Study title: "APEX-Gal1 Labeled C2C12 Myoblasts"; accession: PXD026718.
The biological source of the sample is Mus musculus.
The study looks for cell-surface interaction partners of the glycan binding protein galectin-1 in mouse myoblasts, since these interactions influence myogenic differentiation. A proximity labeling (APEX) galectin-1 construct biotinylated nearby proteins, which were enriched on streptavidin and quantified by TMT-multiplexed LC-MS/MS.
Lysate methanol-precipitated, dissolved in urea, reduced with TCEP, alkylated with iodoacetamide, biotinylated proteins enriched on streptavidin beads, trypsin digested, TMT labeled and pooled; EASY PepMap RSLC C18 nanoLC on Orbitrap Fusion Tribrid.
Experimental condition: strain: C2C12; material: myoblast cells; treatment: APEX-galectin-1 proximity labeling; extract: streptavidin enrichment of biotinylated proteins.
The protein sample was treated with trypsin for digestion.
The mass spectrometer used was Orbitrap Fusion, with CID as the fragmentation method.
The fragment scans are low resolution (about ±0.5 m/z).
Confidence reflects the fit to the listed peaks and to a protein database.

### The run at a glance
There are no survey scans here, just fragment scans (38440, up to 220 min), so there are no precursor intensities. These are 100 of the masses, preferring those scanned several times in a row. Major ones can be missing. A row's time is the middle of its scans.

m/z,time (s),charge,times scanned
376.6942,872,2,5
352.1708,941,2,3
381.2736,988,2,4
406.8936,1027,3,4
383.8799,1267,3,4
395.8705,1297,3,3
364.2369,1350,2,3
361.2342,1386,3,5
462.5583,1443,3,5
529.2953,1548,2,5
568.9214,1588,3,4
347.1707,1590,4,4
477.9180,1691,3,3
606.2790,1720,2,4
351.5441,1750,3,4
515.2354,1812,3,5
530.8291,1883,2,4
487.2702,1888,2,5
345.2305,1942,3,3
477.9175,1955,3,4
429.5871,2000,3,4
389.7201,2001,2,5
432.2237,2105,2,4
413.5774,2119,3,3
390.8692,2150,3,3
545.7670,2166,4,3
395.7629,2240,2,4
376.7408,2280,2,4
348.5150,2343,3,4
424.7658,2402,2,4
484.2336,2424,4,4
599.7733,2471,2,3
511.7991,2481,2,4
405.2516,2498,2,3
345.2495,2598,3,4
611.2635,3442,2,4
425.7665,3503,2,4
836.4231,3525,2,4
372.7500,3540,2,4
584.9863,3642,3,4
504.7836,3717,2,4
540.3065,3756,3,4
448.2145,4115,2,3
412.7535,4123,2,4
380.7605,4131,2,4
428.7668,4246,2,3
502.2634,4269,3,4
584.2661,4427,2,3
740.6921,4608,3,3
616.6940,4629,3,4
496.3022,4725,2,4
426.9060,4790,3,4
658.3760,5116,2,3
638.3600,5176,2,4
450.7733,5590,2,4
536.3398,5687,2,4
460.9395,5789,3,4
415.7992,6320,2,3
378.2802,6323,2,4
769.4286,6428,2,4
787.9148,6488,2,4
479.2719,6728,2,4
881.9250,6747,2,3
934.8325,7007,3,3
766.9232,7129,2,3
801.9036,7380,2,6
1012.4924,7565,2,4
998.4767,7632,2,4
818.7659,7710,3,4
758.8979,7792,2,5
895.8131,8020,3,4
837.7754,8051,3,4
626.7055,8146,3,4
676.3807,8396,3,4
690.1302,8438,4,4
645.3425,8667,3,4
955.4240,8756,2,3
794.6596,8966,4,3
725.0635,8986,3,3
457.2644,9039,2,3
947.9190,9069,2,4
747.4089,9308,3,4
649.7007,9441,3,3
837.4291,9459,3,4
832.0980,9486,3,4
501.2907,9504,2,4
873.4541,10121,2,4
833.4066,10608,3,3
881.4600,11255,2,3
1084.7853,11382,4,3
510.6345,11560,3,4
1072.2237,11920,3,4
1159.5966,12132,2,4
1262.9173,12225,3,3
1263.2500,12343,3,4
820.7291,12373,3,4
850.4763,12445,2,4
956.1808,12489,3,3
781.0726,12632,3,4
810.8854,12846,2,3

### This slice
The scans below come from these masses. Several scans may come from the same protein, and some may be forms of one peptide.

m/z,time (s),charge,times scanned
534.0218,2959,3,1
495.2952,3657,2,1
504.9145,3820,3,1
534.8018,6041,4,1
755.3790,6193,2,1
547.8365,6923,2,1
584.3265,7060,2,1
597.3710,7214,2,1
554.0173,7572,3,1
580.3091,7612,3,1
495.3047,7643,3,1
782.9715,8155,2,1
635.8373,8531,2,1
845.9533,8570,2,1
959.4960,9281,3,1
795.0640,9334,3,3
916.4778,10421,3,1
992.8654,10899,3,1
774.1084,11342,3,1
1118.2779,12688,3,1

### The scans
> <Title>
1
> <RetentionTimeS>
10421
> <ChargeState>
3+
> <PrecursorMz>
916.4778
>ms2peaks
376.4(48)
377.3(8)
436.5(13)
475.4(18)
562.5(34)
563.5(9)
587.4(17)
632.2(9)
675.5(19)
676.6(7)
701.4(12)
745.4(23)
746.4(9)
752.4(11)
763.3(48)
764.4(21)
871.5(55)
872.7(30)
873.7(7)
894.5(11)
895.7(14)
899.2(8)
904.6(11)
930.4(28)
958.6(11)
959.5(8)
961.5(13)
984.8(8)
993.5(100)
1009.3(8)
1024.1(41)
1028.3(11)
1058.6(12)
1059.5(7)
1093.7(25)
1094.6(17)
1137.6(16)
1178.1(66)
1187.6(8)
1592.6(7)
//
Sequence: LSDSQTMPTPWLAEMTSPVISVK[TMT6plex]
Confidence: near certain
Other candidates: nothing close
Protein: Coxsackievirus and adenovirus receptor homolog (Cxadr, P97792)
Peak labels:
376.4: y1
475.4: y2
562.5: y3
675.5: y4
871.5: y6
436.5: y6++
958.6: y7
752.4: y12++
894.5: y14++
993.5: y16++
632.2: b6
763.3: b7
961.5: b9
895.7: b16++
1093.7: b20++
745.4: b7-H2O
1028.3: b19-H2O++
1058.6: b10 or y17++
377.3: y1 13C
563.5: y3 13C
676.6: y4 13C
764.4: b7 13C
872.7: y6 13C
959.5: y7 13C

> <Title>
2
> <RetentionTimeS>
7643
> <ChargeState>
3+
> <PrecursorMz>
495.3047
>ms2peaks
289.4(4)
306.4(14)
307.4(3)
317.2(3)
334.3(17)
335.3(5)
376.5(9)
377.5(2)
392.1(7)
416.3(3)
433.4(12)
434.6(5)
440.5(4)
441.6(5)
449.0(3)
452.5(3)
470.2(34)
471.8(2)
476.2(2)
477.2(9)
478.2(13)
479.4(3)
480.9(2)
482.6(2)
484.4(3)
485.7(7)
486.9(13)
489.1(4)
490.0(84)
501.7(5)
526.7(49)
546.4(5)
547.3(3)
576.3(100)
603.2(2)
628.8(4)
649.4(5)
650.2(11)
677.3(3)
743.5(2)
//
Sequence: WFVLGVGHVIK[TMT6plex]
Confidence: near certain
Other candidates: nothing close
Protein: Peptidyl-prolyl cis-trans isomerase FKBP7 (Fkbp7, O54998)
Peak labels:
376.5: y1
392.1: y5++
441.6: y6++
470.2: y7++
526.7: y8++
576.3: y9++
334.3: b2
433.4: b3
546.4: b4
449.0: b8++
306.4: a2
377.5: y1 13C

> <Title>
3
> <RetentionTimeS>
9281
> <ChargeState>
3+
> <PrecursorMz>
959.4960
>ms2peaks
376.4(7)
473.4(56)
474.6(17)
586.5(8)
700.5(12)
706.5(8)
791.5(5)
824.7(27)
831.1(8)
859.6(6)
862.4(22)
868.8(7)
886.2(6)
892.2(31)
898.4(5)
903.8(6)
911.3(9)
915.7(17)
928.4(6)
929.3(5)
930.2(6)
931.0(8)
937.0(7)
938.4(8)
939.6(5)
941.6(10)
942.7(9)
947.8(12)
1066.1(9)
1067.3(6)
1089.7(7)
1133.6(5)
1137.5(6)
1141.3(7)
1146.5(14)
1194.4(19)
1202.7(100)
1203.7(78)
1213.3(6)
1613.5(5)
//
Sequence: EITQIQDTNDINDITYADLNLPK[TMT6plex]
Confidence: very likely
Other candidates: nothing close
Protein: Tyrosine-protein phosphatase non-receptor type substrate 1 (Ptpns1, Q2M4I8)
Peak labels:
376.4: y1
473.4: y2
586.5: y3
700.5: y4
1202.7: b21++
1146.5: y18++ or b20++
474.6: y2 13C

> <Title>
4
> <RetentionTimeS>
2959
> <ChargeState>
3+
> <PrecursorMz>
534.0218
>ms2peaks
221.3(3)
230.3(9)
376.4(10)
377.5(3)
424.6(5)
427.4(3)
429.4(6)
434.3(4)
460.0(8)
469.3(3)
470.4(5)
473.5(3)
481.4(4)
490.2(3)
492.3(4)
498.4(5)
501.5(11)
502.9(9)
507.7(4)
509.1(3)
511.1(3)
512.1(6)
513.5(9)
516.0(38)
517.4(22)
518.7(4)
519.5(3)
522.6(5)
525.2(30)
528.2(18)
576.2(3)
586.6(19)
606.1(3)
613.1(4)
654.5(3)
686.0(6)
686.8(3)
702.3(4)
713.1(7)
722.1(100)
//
Sequence: K[TMT6plex]APGVANK[TMT6plex]K[TMT6plex]
Confidence: likely
Other candidates: nothing close
Protein: Coxsackievirus and adenovirus receptor homolog (Cxadr, P97792), if the peptide is right
Peak labels:
376.4: y1
460.0: y4++
586.6: y7++
429.4: b2
434.3: b7++
498.4: a3
528.2: prec-H2O+++

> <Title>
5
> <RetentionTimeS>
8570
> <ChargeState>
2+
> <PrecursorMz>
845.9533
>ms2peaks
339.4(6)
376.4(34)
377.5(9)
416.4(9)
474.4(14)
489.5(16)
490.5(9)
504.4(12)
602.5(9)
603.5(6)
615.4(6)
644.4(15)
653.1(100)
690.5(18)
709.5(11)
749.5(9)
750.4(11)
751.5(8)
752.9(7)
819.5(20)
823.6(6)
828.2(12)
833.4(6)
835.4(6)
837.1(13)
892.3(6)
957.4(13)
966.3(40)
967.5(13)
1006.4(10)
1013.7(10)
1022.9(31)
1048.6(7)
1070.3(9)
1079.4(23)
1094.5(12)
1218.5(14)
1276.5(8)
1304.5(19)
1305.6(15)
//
Sequence: EGSLPLQFEWQK[TMT6plex]
Confidence: near certain
Other candidates: nothing close
Protein: Coxsackievirus and adenovirus receptor homolog (Cxadr, P97792)
Peak labels:
376.4: y1
504.4: y2
690.5: y3
819.5: y4
966.3: y5
1094.5: y6
1304.5: y8
653.1: y8++
709.5: y9++
752.9: y10++
837.1: prec-H2O++
377.5: y1 13C
967.5: y5 13C
1305.6: y8 13C

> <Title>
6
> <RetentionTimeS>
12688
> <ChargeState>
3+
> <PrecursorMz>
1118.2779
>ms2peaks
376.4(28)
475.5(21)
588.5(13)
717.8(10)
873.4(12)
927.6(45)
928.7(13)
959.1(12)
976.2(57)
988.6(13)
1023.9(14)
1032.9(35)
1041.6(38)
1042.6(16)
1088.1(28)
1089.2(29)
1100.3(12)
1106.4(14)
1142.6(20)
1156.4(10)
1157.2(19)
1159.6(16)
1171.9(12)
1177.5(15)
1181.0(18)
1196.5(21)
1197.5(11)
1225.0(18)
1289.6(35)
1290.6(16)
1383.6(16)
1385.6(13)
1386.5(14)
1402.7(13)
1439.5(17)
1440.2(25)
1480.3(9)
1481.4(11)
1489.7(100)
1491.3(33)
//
Sequence: DGSIPLPAEILAGGC[Carbamidomethyl]AGGSQVIFTNPLEIVK[TMT6plex]
Confidence: very likely
Other candidates: nothing close
Protein: Electrogenic aspartate/glutamate antiporter SLC25A12, mitochondrial (Slc25a12, Q8BH59)
Peak labels:
475.5: y2
588.5: y3
927.6: y6
1041.6: y7
1142.6: y8
1289.6: y9
1402.7: y10
1181.0: y21++
1177.5: b12
976.2: b21++
1032.9: b22++
1156.4: b24++
1383.6: b28++
1440.2: b29++
1489.7: b30++
1159.6: b12-H2O
1480.3: b30-H2O++
376.4: y1 or b8++
1106.4: b11 or b23++
928.7: y6 13C
1042.6: y7 13C
1290.6: y9 13C

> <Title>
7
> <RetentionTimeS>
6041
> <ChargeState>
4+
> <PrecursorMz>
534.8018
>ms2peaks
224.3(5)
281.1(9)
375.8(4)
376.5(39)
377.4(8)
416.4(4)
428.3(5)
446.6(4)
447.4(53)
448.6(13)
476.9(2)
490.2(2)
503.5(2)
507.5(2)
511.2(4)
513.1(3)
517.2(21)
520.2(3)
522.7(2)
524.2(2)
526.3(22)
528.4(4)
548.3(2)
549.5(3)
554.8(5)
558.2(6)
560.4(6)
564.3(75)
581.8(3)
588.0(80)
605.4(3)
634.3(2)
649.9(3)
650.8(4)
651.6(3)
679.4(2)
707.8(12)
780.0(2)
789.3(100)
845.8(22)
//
Sequence: K[TMT6plex]GDLLNAHYDGYLAK[TMT6plex]
Confidence: likely
Other candidates: [TMT6plex]-KGDLLNAHYDGYLAK[TMT6plex] - long shot
The site of the modification is ambiguous.
Protein: Peptidyl-prolyl cis-trans isomerase FKBP7 (Fkbp7, O54998), if the peptide is right
Peak labels under the best match:
376.5: y1
447.4: y2
224.3: y2++
560.4: y3
281.1: y3++
707.8: b11++
789.3: b12++
526.3: b12+++
845.8: b13++
564.3: b13+++
588.0: b14+++
377.4: y1 13C
448.6: y2 13C

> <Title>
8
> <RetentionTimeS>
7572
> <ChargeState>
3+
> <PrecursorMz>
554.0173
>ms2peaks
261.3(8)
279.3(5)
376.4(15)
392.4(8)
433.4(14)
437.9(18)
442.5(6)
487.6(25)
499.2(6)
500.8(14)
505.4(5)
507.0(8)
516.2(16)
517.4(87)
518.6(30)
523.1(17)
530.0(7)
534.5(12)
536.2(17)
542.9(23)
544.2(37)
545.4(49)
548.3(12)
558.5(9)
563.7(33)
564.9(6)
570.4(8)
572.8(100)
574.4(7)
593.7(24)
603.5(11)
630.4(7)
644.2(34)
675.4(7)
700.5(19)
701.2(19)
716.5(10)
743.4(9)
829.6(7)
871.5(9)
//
Sequence: FLLTVLVK[TMT6plex]PSGTR
Confidence: near certain
Other candidates: nothing close
Protein: Coxsackievirus and adenovirus receptor homolog (Cxadr, P97792)
Peak labels:
517.4: y5
437.9: y6++
487.6: y7++
544.2: y8++
593.7: y9++
644.2: y10++
700.5: y11++
261.3: b2
574.4: b5
572.8: b8++
743.4: b12++
548.3: prec-H2O+++

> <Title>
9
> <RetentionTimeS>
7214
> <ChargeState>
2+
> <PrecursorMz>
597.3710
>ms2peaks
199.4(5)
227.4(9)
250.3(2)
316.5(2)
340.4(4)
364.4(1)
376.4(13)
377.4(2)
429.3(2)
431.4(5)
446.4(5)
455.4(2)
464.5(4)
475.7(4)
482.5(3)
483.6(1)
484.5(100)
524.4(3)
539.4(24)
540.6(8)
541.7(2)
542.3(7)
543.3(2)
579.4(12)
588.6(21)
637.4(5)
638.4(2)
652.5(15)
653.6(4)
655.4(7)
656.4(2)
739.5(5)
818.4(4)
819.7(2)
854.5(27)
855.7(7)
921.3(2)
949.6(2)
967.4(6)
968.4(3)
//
Sequence: ILIDSIYK[TMT6plex]
Confidence: near certain
Other candidates: nothing close
Protein: 1-phosphatidylinositol 4,5-bisphosphate phosphodiesterase eta-1 (Plch1, Q4KWH5)
Peak labels:
376.4: y1
539.4: y2
652.5: y3
739.5: y4
854.5: y5
484.5: y6++
227.4: b2
340.4: b3
455.4: b4
542.3: b5
655.4: b6
818.4: b7
949.6: y6-H2O
524.4: b5-H2O
637.4: b6-H2O
588.6: prec-H2O++
377.4: y1 13C
540.6: y2 13C
543.3: b5 13C
653.6: y3 13C
656.4: b6 13C
855.7: y5 13C

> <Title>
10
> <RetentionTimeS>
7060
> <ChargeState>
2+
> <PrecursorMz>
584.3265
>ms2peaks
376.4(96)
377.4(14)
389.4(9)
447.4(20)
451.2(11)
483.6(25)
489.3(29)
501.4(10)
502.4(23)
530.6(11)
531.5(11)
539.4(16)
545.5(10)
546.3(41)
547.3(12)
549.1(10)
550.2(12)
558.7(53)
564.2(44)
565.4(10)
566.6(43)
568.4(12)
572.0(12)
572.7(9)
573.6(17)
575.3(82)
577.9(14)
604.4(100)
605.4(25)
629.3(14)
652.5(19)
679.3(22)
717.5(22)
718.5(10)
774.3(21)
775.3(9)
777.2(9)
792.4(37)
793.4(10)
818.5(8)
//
Sequence: SDFTIDLK[TMT6plex]
Confidence: near certain
Other candidates: nothing close
Protein: Beta-1,3-glucosyltransferase (B3glct, Q8BHT6)
Peak labels:
376.4: y1
489.3: y2
604.4: y3
717.5: y4
818.5: y5
451.2: b4
564.2: b5
679.3: b6
792.4: b7
774.3: b7-H2O
575.3: prec-H2O++
377.4: y1 13C
605.4: y3 13C
718.5: y4 13C
775.3: b7-H2O 13C
793.4: b7 13C

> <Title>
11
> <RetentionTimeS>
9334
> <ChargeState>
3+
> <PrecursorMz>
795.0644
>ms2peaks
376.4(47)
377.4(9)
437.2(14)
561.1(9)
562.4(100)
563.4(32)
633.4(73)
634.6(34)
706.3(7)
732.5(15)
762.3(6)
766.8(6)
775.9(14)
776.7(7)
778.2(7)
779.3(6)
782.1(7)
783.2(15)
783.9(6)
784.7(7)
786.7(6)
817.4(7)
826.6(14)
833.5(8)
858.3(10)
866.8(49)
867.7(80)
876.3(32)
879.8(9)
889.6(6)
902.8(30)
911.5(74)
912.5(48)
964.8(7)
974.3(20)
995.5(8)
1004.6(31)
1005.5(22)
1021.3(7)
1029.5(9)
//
Sequence: YDSAPATDGSGTALGWTVAWK[TMT6plex]
Confidence: very likely
Other candidates: nothing close
Protein: Streptavidin (P22629, Streptomyces avidinii), a common contaminant
Peak labels:
376.4: y1
562.4: y2
633.4: y3
732.5: y4
833.5: y5
782.1: y13++
974.3: y17++
437.2: b4
706.3: b7
775.9: b16++
826.6: b17++
876.3: b18++
911.5: b19++
1004.6: b20++
817.4: b17-H2O++
995.5: b20-H2O++
377.4: y1 13C
563.4: y2 13C

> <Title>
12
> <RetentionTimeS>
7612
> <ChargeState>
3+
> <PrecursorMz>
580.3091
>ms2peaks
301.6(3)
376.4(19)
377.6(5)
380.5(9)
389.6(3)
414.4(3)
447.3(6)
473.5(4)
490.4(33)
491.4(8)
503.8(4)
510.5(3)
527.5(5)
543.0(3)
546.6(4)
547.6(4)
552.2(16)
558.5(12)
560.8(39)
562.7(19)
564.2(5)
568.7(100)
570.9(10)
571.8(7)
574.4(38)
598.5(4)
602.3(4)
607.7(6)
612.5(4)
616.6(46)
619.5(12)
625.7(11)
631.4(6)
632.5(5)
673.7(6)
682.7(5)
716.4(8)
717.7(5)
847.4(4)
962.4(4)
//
Sequence: [TMT6plex]-LMIEMDGTENK[TMT6plex]
Confidence: near certain
Other candidates: nothing close
Protein: Alpha-enolase (Eno1, P17182)
Peak labels:
376.4: y1
490.4: y2
619.5: y3
716.4: b4
847.4: b5
962.4: b6
510.5: b7++
560.8: b8++
625.7: b9++
682.7: b10++
380.5: y5-H2O++
552.2: b8-H2O++
616.6: b9-H2O++
574.4: prec-H2O+++
377.6: y1 13C
491.4: y2 13C

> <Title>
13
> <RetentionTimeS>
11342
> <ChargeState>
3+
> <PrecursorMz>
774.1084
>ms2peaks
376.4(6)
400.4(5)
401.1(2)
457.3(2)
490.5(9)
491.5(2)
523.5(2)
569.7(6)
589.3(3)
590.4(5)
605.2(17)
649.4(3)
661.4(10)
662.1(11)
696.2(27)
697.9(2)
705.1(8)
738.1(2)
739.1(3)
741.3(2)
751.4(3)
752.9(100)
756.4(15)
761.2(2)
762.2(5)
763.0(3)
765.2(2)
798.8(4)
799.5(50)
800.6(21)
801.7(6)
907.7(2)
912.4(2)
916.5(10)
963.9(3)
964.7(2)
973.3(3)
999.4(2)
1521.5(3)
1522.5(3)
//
Sequence: [TMT6plex]-YPDFAAGWALSIPLVNK[TMT6plex]
Confidence: near certain
Other candidates: nothing close
Protein: Beta-1,3-glucosyltransferase (B3glct, Q8BHT6)
Peak labels:
376.4: y1
589.3: y3
799.5: y5
400.4: y5++
569.7: b8++
661.4: b10++
973.3: b16++
696.2: b11-H2O++
752.9: b12-H2O++
490.5: y2 or b2
605.2: b9++ or b3
705.1: b11++ or y11-H2O++
800.6: y5 13C

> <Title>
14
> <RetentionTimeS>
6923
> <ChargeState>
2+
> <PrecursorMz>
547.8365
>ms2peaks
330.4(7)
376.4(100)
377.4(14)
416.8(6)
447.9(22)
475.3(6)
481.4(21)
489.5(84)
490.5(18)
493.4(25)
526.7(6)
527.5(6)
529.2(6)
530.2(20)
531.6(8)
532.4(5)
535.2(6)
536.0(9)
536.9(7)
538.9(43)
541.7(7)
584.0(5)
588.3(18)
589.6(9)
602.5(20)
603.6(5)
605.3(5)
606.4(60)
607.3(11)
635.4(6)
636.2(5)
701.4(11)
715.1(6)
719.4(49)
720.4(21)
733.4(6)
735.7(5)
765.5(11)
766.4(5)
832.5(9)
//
Sequence: SLEYLLK[TMT6plex]
Confidence: near certain
Other candidates: nothing close
Protein: Monocyte differentiation antigen CD14 (Cd14, P10810)
Peak labels:
376.4: y1
489.5: y2
602.5: y3
765.5: y4
447.9: y5++
330.4: b3
493.4: b4
606.4: b5
719.4: b6
475.3: b4-H2O
588.3: b5-H2O
701.4: b6-H2O
538.9: prec-H2O++
377.4: y1 13C
490.5: y2 13C
603.6: y3 13C
607.3: b5 13C
720.4: b6 13C
766.4: y4 13C

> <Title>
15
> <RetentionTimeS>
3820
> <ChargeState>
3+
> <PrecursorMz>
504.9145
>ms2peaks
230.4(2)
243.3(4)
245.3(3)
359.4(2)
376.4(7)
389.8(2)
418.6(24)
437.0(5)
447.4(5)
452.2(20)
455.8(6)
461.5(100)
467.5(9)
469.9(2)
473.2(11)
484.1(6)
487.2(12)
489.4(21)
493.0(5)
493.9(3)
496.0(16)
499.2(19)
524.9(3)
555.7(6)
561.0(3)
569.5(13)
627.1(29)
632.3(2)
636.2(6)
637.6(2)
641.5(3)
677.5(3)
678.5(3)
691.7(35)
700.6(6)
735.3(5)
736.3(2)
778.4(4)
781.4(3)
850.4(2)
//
Sequence: [TMT6plex]-EYNVHQHDEL
Confidence: near certain
Other candidates: nothing close
Protein: Peptidyl-prolyl cis-trans isomerase FKBP7 (Fkbp7, O54998)
Peak labels:
641.5: y5
778.4: y6
496.0: y8++
359.4: b1
636.2: b3
735.3: b4
437.0: b5++
569.5: b7++
627.1: b8++
418.6: b8+++
691.7: b9++
461.5: b9+++
487.2: y8-H2O++
499.2: prec-H2O+++
736.3: b4 13C

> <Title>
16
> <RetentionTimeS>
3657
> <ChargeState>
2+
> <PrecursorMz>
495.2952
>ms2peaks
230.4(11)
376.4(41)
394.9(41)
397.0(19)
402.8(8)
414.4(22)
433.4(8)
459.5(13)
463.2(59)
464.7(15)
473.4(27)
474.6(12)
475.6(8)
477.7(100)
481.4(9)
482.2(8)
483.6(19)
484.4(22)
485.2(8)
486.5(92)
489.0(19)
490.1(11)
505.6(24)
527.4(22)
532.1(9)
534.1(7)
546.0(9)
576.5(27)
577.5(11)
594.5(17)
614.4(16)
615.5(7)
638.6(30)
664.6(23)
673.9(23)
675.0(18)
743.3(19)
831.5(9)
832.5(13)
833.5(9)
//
Sequence: ANEVISK[TMT6plex]
Confidence: near certain
Other candidates: nothing close
Protein: T-complex protein 1 subunit theta (Cct8, P42932)
Peak labels:
376.4: y1
463.2: y2
576.5: y3
402.8: y5++
414.4: b4
527.4: b5
614.4: b6
486.5: prec-H2O++
577.5: y3 13C
615.5: b6 13C

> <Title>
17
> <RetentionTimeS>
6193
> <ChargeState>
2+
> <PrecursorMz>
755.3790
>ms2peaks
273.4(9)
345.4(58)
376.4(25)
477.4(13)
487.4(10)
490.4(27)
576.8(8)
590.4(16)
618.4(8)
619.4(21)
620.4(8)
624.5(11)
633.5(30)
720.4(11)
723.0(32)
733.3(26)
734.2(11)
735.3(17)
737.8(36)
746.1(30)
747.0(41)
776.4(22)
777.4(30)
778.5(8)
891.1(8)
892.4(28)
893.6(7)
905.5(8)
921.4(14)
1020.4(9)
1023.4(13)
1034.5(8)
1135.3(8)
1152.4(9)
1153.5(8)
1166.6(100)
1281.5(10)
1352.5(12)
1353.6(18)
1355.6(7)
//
Against scan 12, the neutral mass is about 229.16 Da lighter. The peaks in common include scan 12's y1, y2 and y3. Shifted by that mass: that scan's b4 to 487.4, b5 to 618.4, b6 to 733.3.
Sequence: LMIEMDGTENK[TMT6plex]
Confidence: near certain
Other candidates: nothing close
Protein: Alpha-enolase (Eno1, P17182)
Peak labels:
376.4: y1
490.4: y2
619.4: y3
720.4: y4
777.4: y5
892.4: y6
1023.4: y7
1152.4: y8
576.8: y8++
633.5: y9++
487.4: b4
618.4: b5
733.3: b6
1020.4: b9
624.5: y9-H2O++
620.4: y3 13C
734.2: b6 13C
778.5: y5 13C

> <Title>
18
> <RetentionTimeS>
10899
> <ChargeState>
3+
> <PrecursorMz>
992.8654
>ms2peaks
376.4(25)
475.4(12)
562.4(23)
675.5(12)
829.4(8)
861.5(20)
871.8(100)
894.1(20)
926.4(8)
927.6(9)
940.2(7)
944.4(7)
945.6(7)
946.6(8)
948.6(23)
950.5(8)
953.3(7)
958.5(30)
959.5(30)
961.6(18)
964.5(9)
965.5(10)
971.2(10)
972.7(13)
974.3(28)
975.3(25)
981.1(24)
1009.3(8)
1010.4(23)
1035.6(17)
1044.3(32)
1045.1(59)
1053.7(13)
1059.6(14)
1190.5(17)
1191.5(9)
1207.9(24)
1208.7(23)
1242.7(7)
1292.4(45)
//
Compared with scan 1, this peptide measures about 229.16 Da heavier. Shared peaks include scan 1's y1, y2, y3, y4, y6 and y7. Shifted by that mass, divided by the ion's charge: scan 1's b6 to 861.5, b16++ to 1010.4.
Sequence: [TMT6plex]-LSDSQTMPTPWLAEMTSPVISVK[TMT6plex]
Confidence: very likely
Other candidates: nothing close
Protein: Coxsackievirus and adenovirus receptor homolog (Cxadr, P97792)
Peak labels:
376.4: y1
475.4: y2
562.4: y3
675.5: y4
871.8: y6
958.5: y7
1059.6: y8
944.4: y15++
861.5: b6
829.4: b13++
1010.4: b16++
1053.7: b17++
950.5: b15-H2O++
1044.3: b17-H2O++
1242.7: b21-H2O++
1292.4: b22-H2O++
964.5: a7
894.1: y14++ or b14++
1190.5: b9 or y9

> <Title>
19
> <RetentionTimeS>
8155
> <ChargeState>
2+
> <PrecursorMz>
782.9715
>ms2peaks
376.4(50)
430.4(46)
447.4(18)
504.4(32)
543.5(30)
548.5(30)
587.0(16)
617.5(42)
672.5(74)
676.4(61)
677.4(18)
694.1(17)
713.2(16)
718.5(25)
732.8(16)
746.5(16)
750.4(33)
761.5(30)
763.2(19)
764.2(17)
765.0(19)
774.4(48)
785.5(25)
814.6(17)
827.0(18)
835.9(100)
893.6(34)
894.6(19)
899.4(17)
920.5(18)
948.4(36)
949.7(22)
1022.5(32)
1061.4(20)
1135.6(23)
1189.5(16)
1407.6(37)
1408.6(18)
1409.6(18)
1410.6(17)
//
Sequence: [TMT6plex]-AEIELYLQK[TMT6plex]
Confidence: near certain
Other candidates: nothing close
Protein: Peptidyl-prolyl cis-trans isomerase FKBP7 (Fkbp7, O54998)
Peak labels:
376.4: y1
504.4: y2
617.5: y3
893.6: y5
447.4: y5++
1022.5: y6
1135.6: y7
430.4: b2
543.5: b3
672.5: b4
785.5: b5
948.4: b6
1189.5: b8
920.5: a6
774.4: prec-H2O++
894.6: y5 13C

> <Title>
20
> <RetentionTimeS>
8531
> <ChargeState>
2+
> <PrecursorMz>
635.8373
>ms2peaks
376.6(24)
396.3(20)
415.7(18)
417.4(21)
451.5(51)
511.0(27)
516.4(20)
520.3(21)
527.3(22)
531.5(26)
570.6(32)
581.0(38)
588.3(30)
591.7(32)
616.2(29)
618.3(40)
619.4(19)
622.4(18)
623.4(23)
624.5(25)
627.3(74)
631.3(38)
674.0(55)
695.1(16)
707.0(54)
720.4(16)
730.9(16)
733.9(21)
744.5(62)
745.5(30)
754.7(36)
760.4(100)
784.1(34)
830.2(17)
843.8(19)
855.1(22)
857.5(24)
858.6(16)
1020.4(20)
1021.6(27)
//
Sequence: YSYLLDVLER
Confidence: near certain
Other candidates: nothing close
Protein: Fibroblast growth factor receptor 4 (Fgfr4, Q03142)
Peak labels:
417.4: y3
516.4: y4
631.3: y5
744.5: y6
857.5: y7
1020.4: y8
511.0: y8++
527.3: b4
396.3: b3-H2O
622.4: b5-H2O
627.3: prec-H2O++
745.5: y6 13C
858.6: y7 13C

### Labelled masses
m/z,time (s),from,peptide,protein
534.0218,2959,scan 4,K[TMT6plex]APGVANK[TMT6plex]K[TMT6plex] (uncertain),"Cxadr, if the peptide is right"
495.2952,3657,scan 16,ANEVISK[TMT6plex],Cct8
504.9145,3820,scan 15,[TMT6plex]-EYNVHQHDEL,Fkbp7
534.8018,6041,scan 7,K[TMT6plex]GDLLNAHYDGYLAK[TMT6plex] (uncertain),"Fkbp7, if the peptide is right"
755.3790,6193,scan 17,LMIEMDGTENK[TMT6plex],Eno1
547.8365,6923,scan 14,SLEYLLK[TMT6plex],Cd14
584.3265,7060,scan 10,SDFTIDLK[TMT6plex],B3glct
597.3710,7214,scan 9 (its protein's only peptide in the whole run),ILIDSIYK[TMT6plex],Plch1 (rests on one peptide)
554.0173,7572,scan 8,FLLTVLVK[TMT6plex]PSGTR,Cxadr
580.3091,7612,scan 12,[TMT6plex]-LMIEMDGTENK[TMT6plex],Eno1
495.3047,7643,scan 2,WFVLGVGHVIK[TMT6plex],Fkbp7
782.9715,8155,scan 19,[TMT6plex]-AEIELYLQK[TMT6plex],Fkbp7
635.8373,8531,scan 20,YSYLLDVLER,Fgfr4
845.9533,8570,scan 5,EGSLPLQFEWQK[TMT6plex],Cxadr
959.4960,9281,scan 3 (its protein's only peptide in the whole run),EITQIQDTNDINDITYADLNLPK[TMT6plex],Ptpns1 (rests on one peptide)
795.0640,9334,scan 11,YDSAPATDGSGTALGWTVAWK[TMT6plex],"Streptavidin (P22629) of Streptomyces avidinii, a contaminant"
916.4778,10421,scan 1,LSDSQTMPTPWLAEMTSPVISVK[TMT6plex],Cxadr
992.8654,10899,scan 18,[TMT6plex]-LSDSQTMPTPWLAEMTSPVISVK[TMT6plex],Cxadr
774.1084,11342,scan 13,[TMT6plex]-YPDFAAGWALSIPLVNK[TMT6plex],B3glct
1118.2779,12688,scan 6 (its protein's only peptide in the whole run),DGSIPLPAEILAGGC[Carbamidomethyl]AGGSQVIFTNPLEIVK[TMT6plex],Slc25a12 (rests on one peptide)

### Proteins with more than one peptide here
- Scans 1, 5, 8 and 18: 3 peptides of Coxsackievirus and adenovirus receptor homolog (Cxadr, P97792). These scans cover residues 133-145 and 166-200 of its 365 residues. Scan 4 may belong here too.
- Scans 2, 15 and 19: 3 peptides of Peptidyl-prolyl cis-trans isomerase FKBP7 (Fkbp7, O54998). These scans cover residues 80-90, 164-172 and 209-218 of its 218 residues. Scan 7 may belong here too.
- Scans 10 and 13: 2 peptides of Beta-1,3-glucosyltransferase (B3glct, Q8BHT6). These scans cover residues 174-190 and 202-209 of its 489 residues.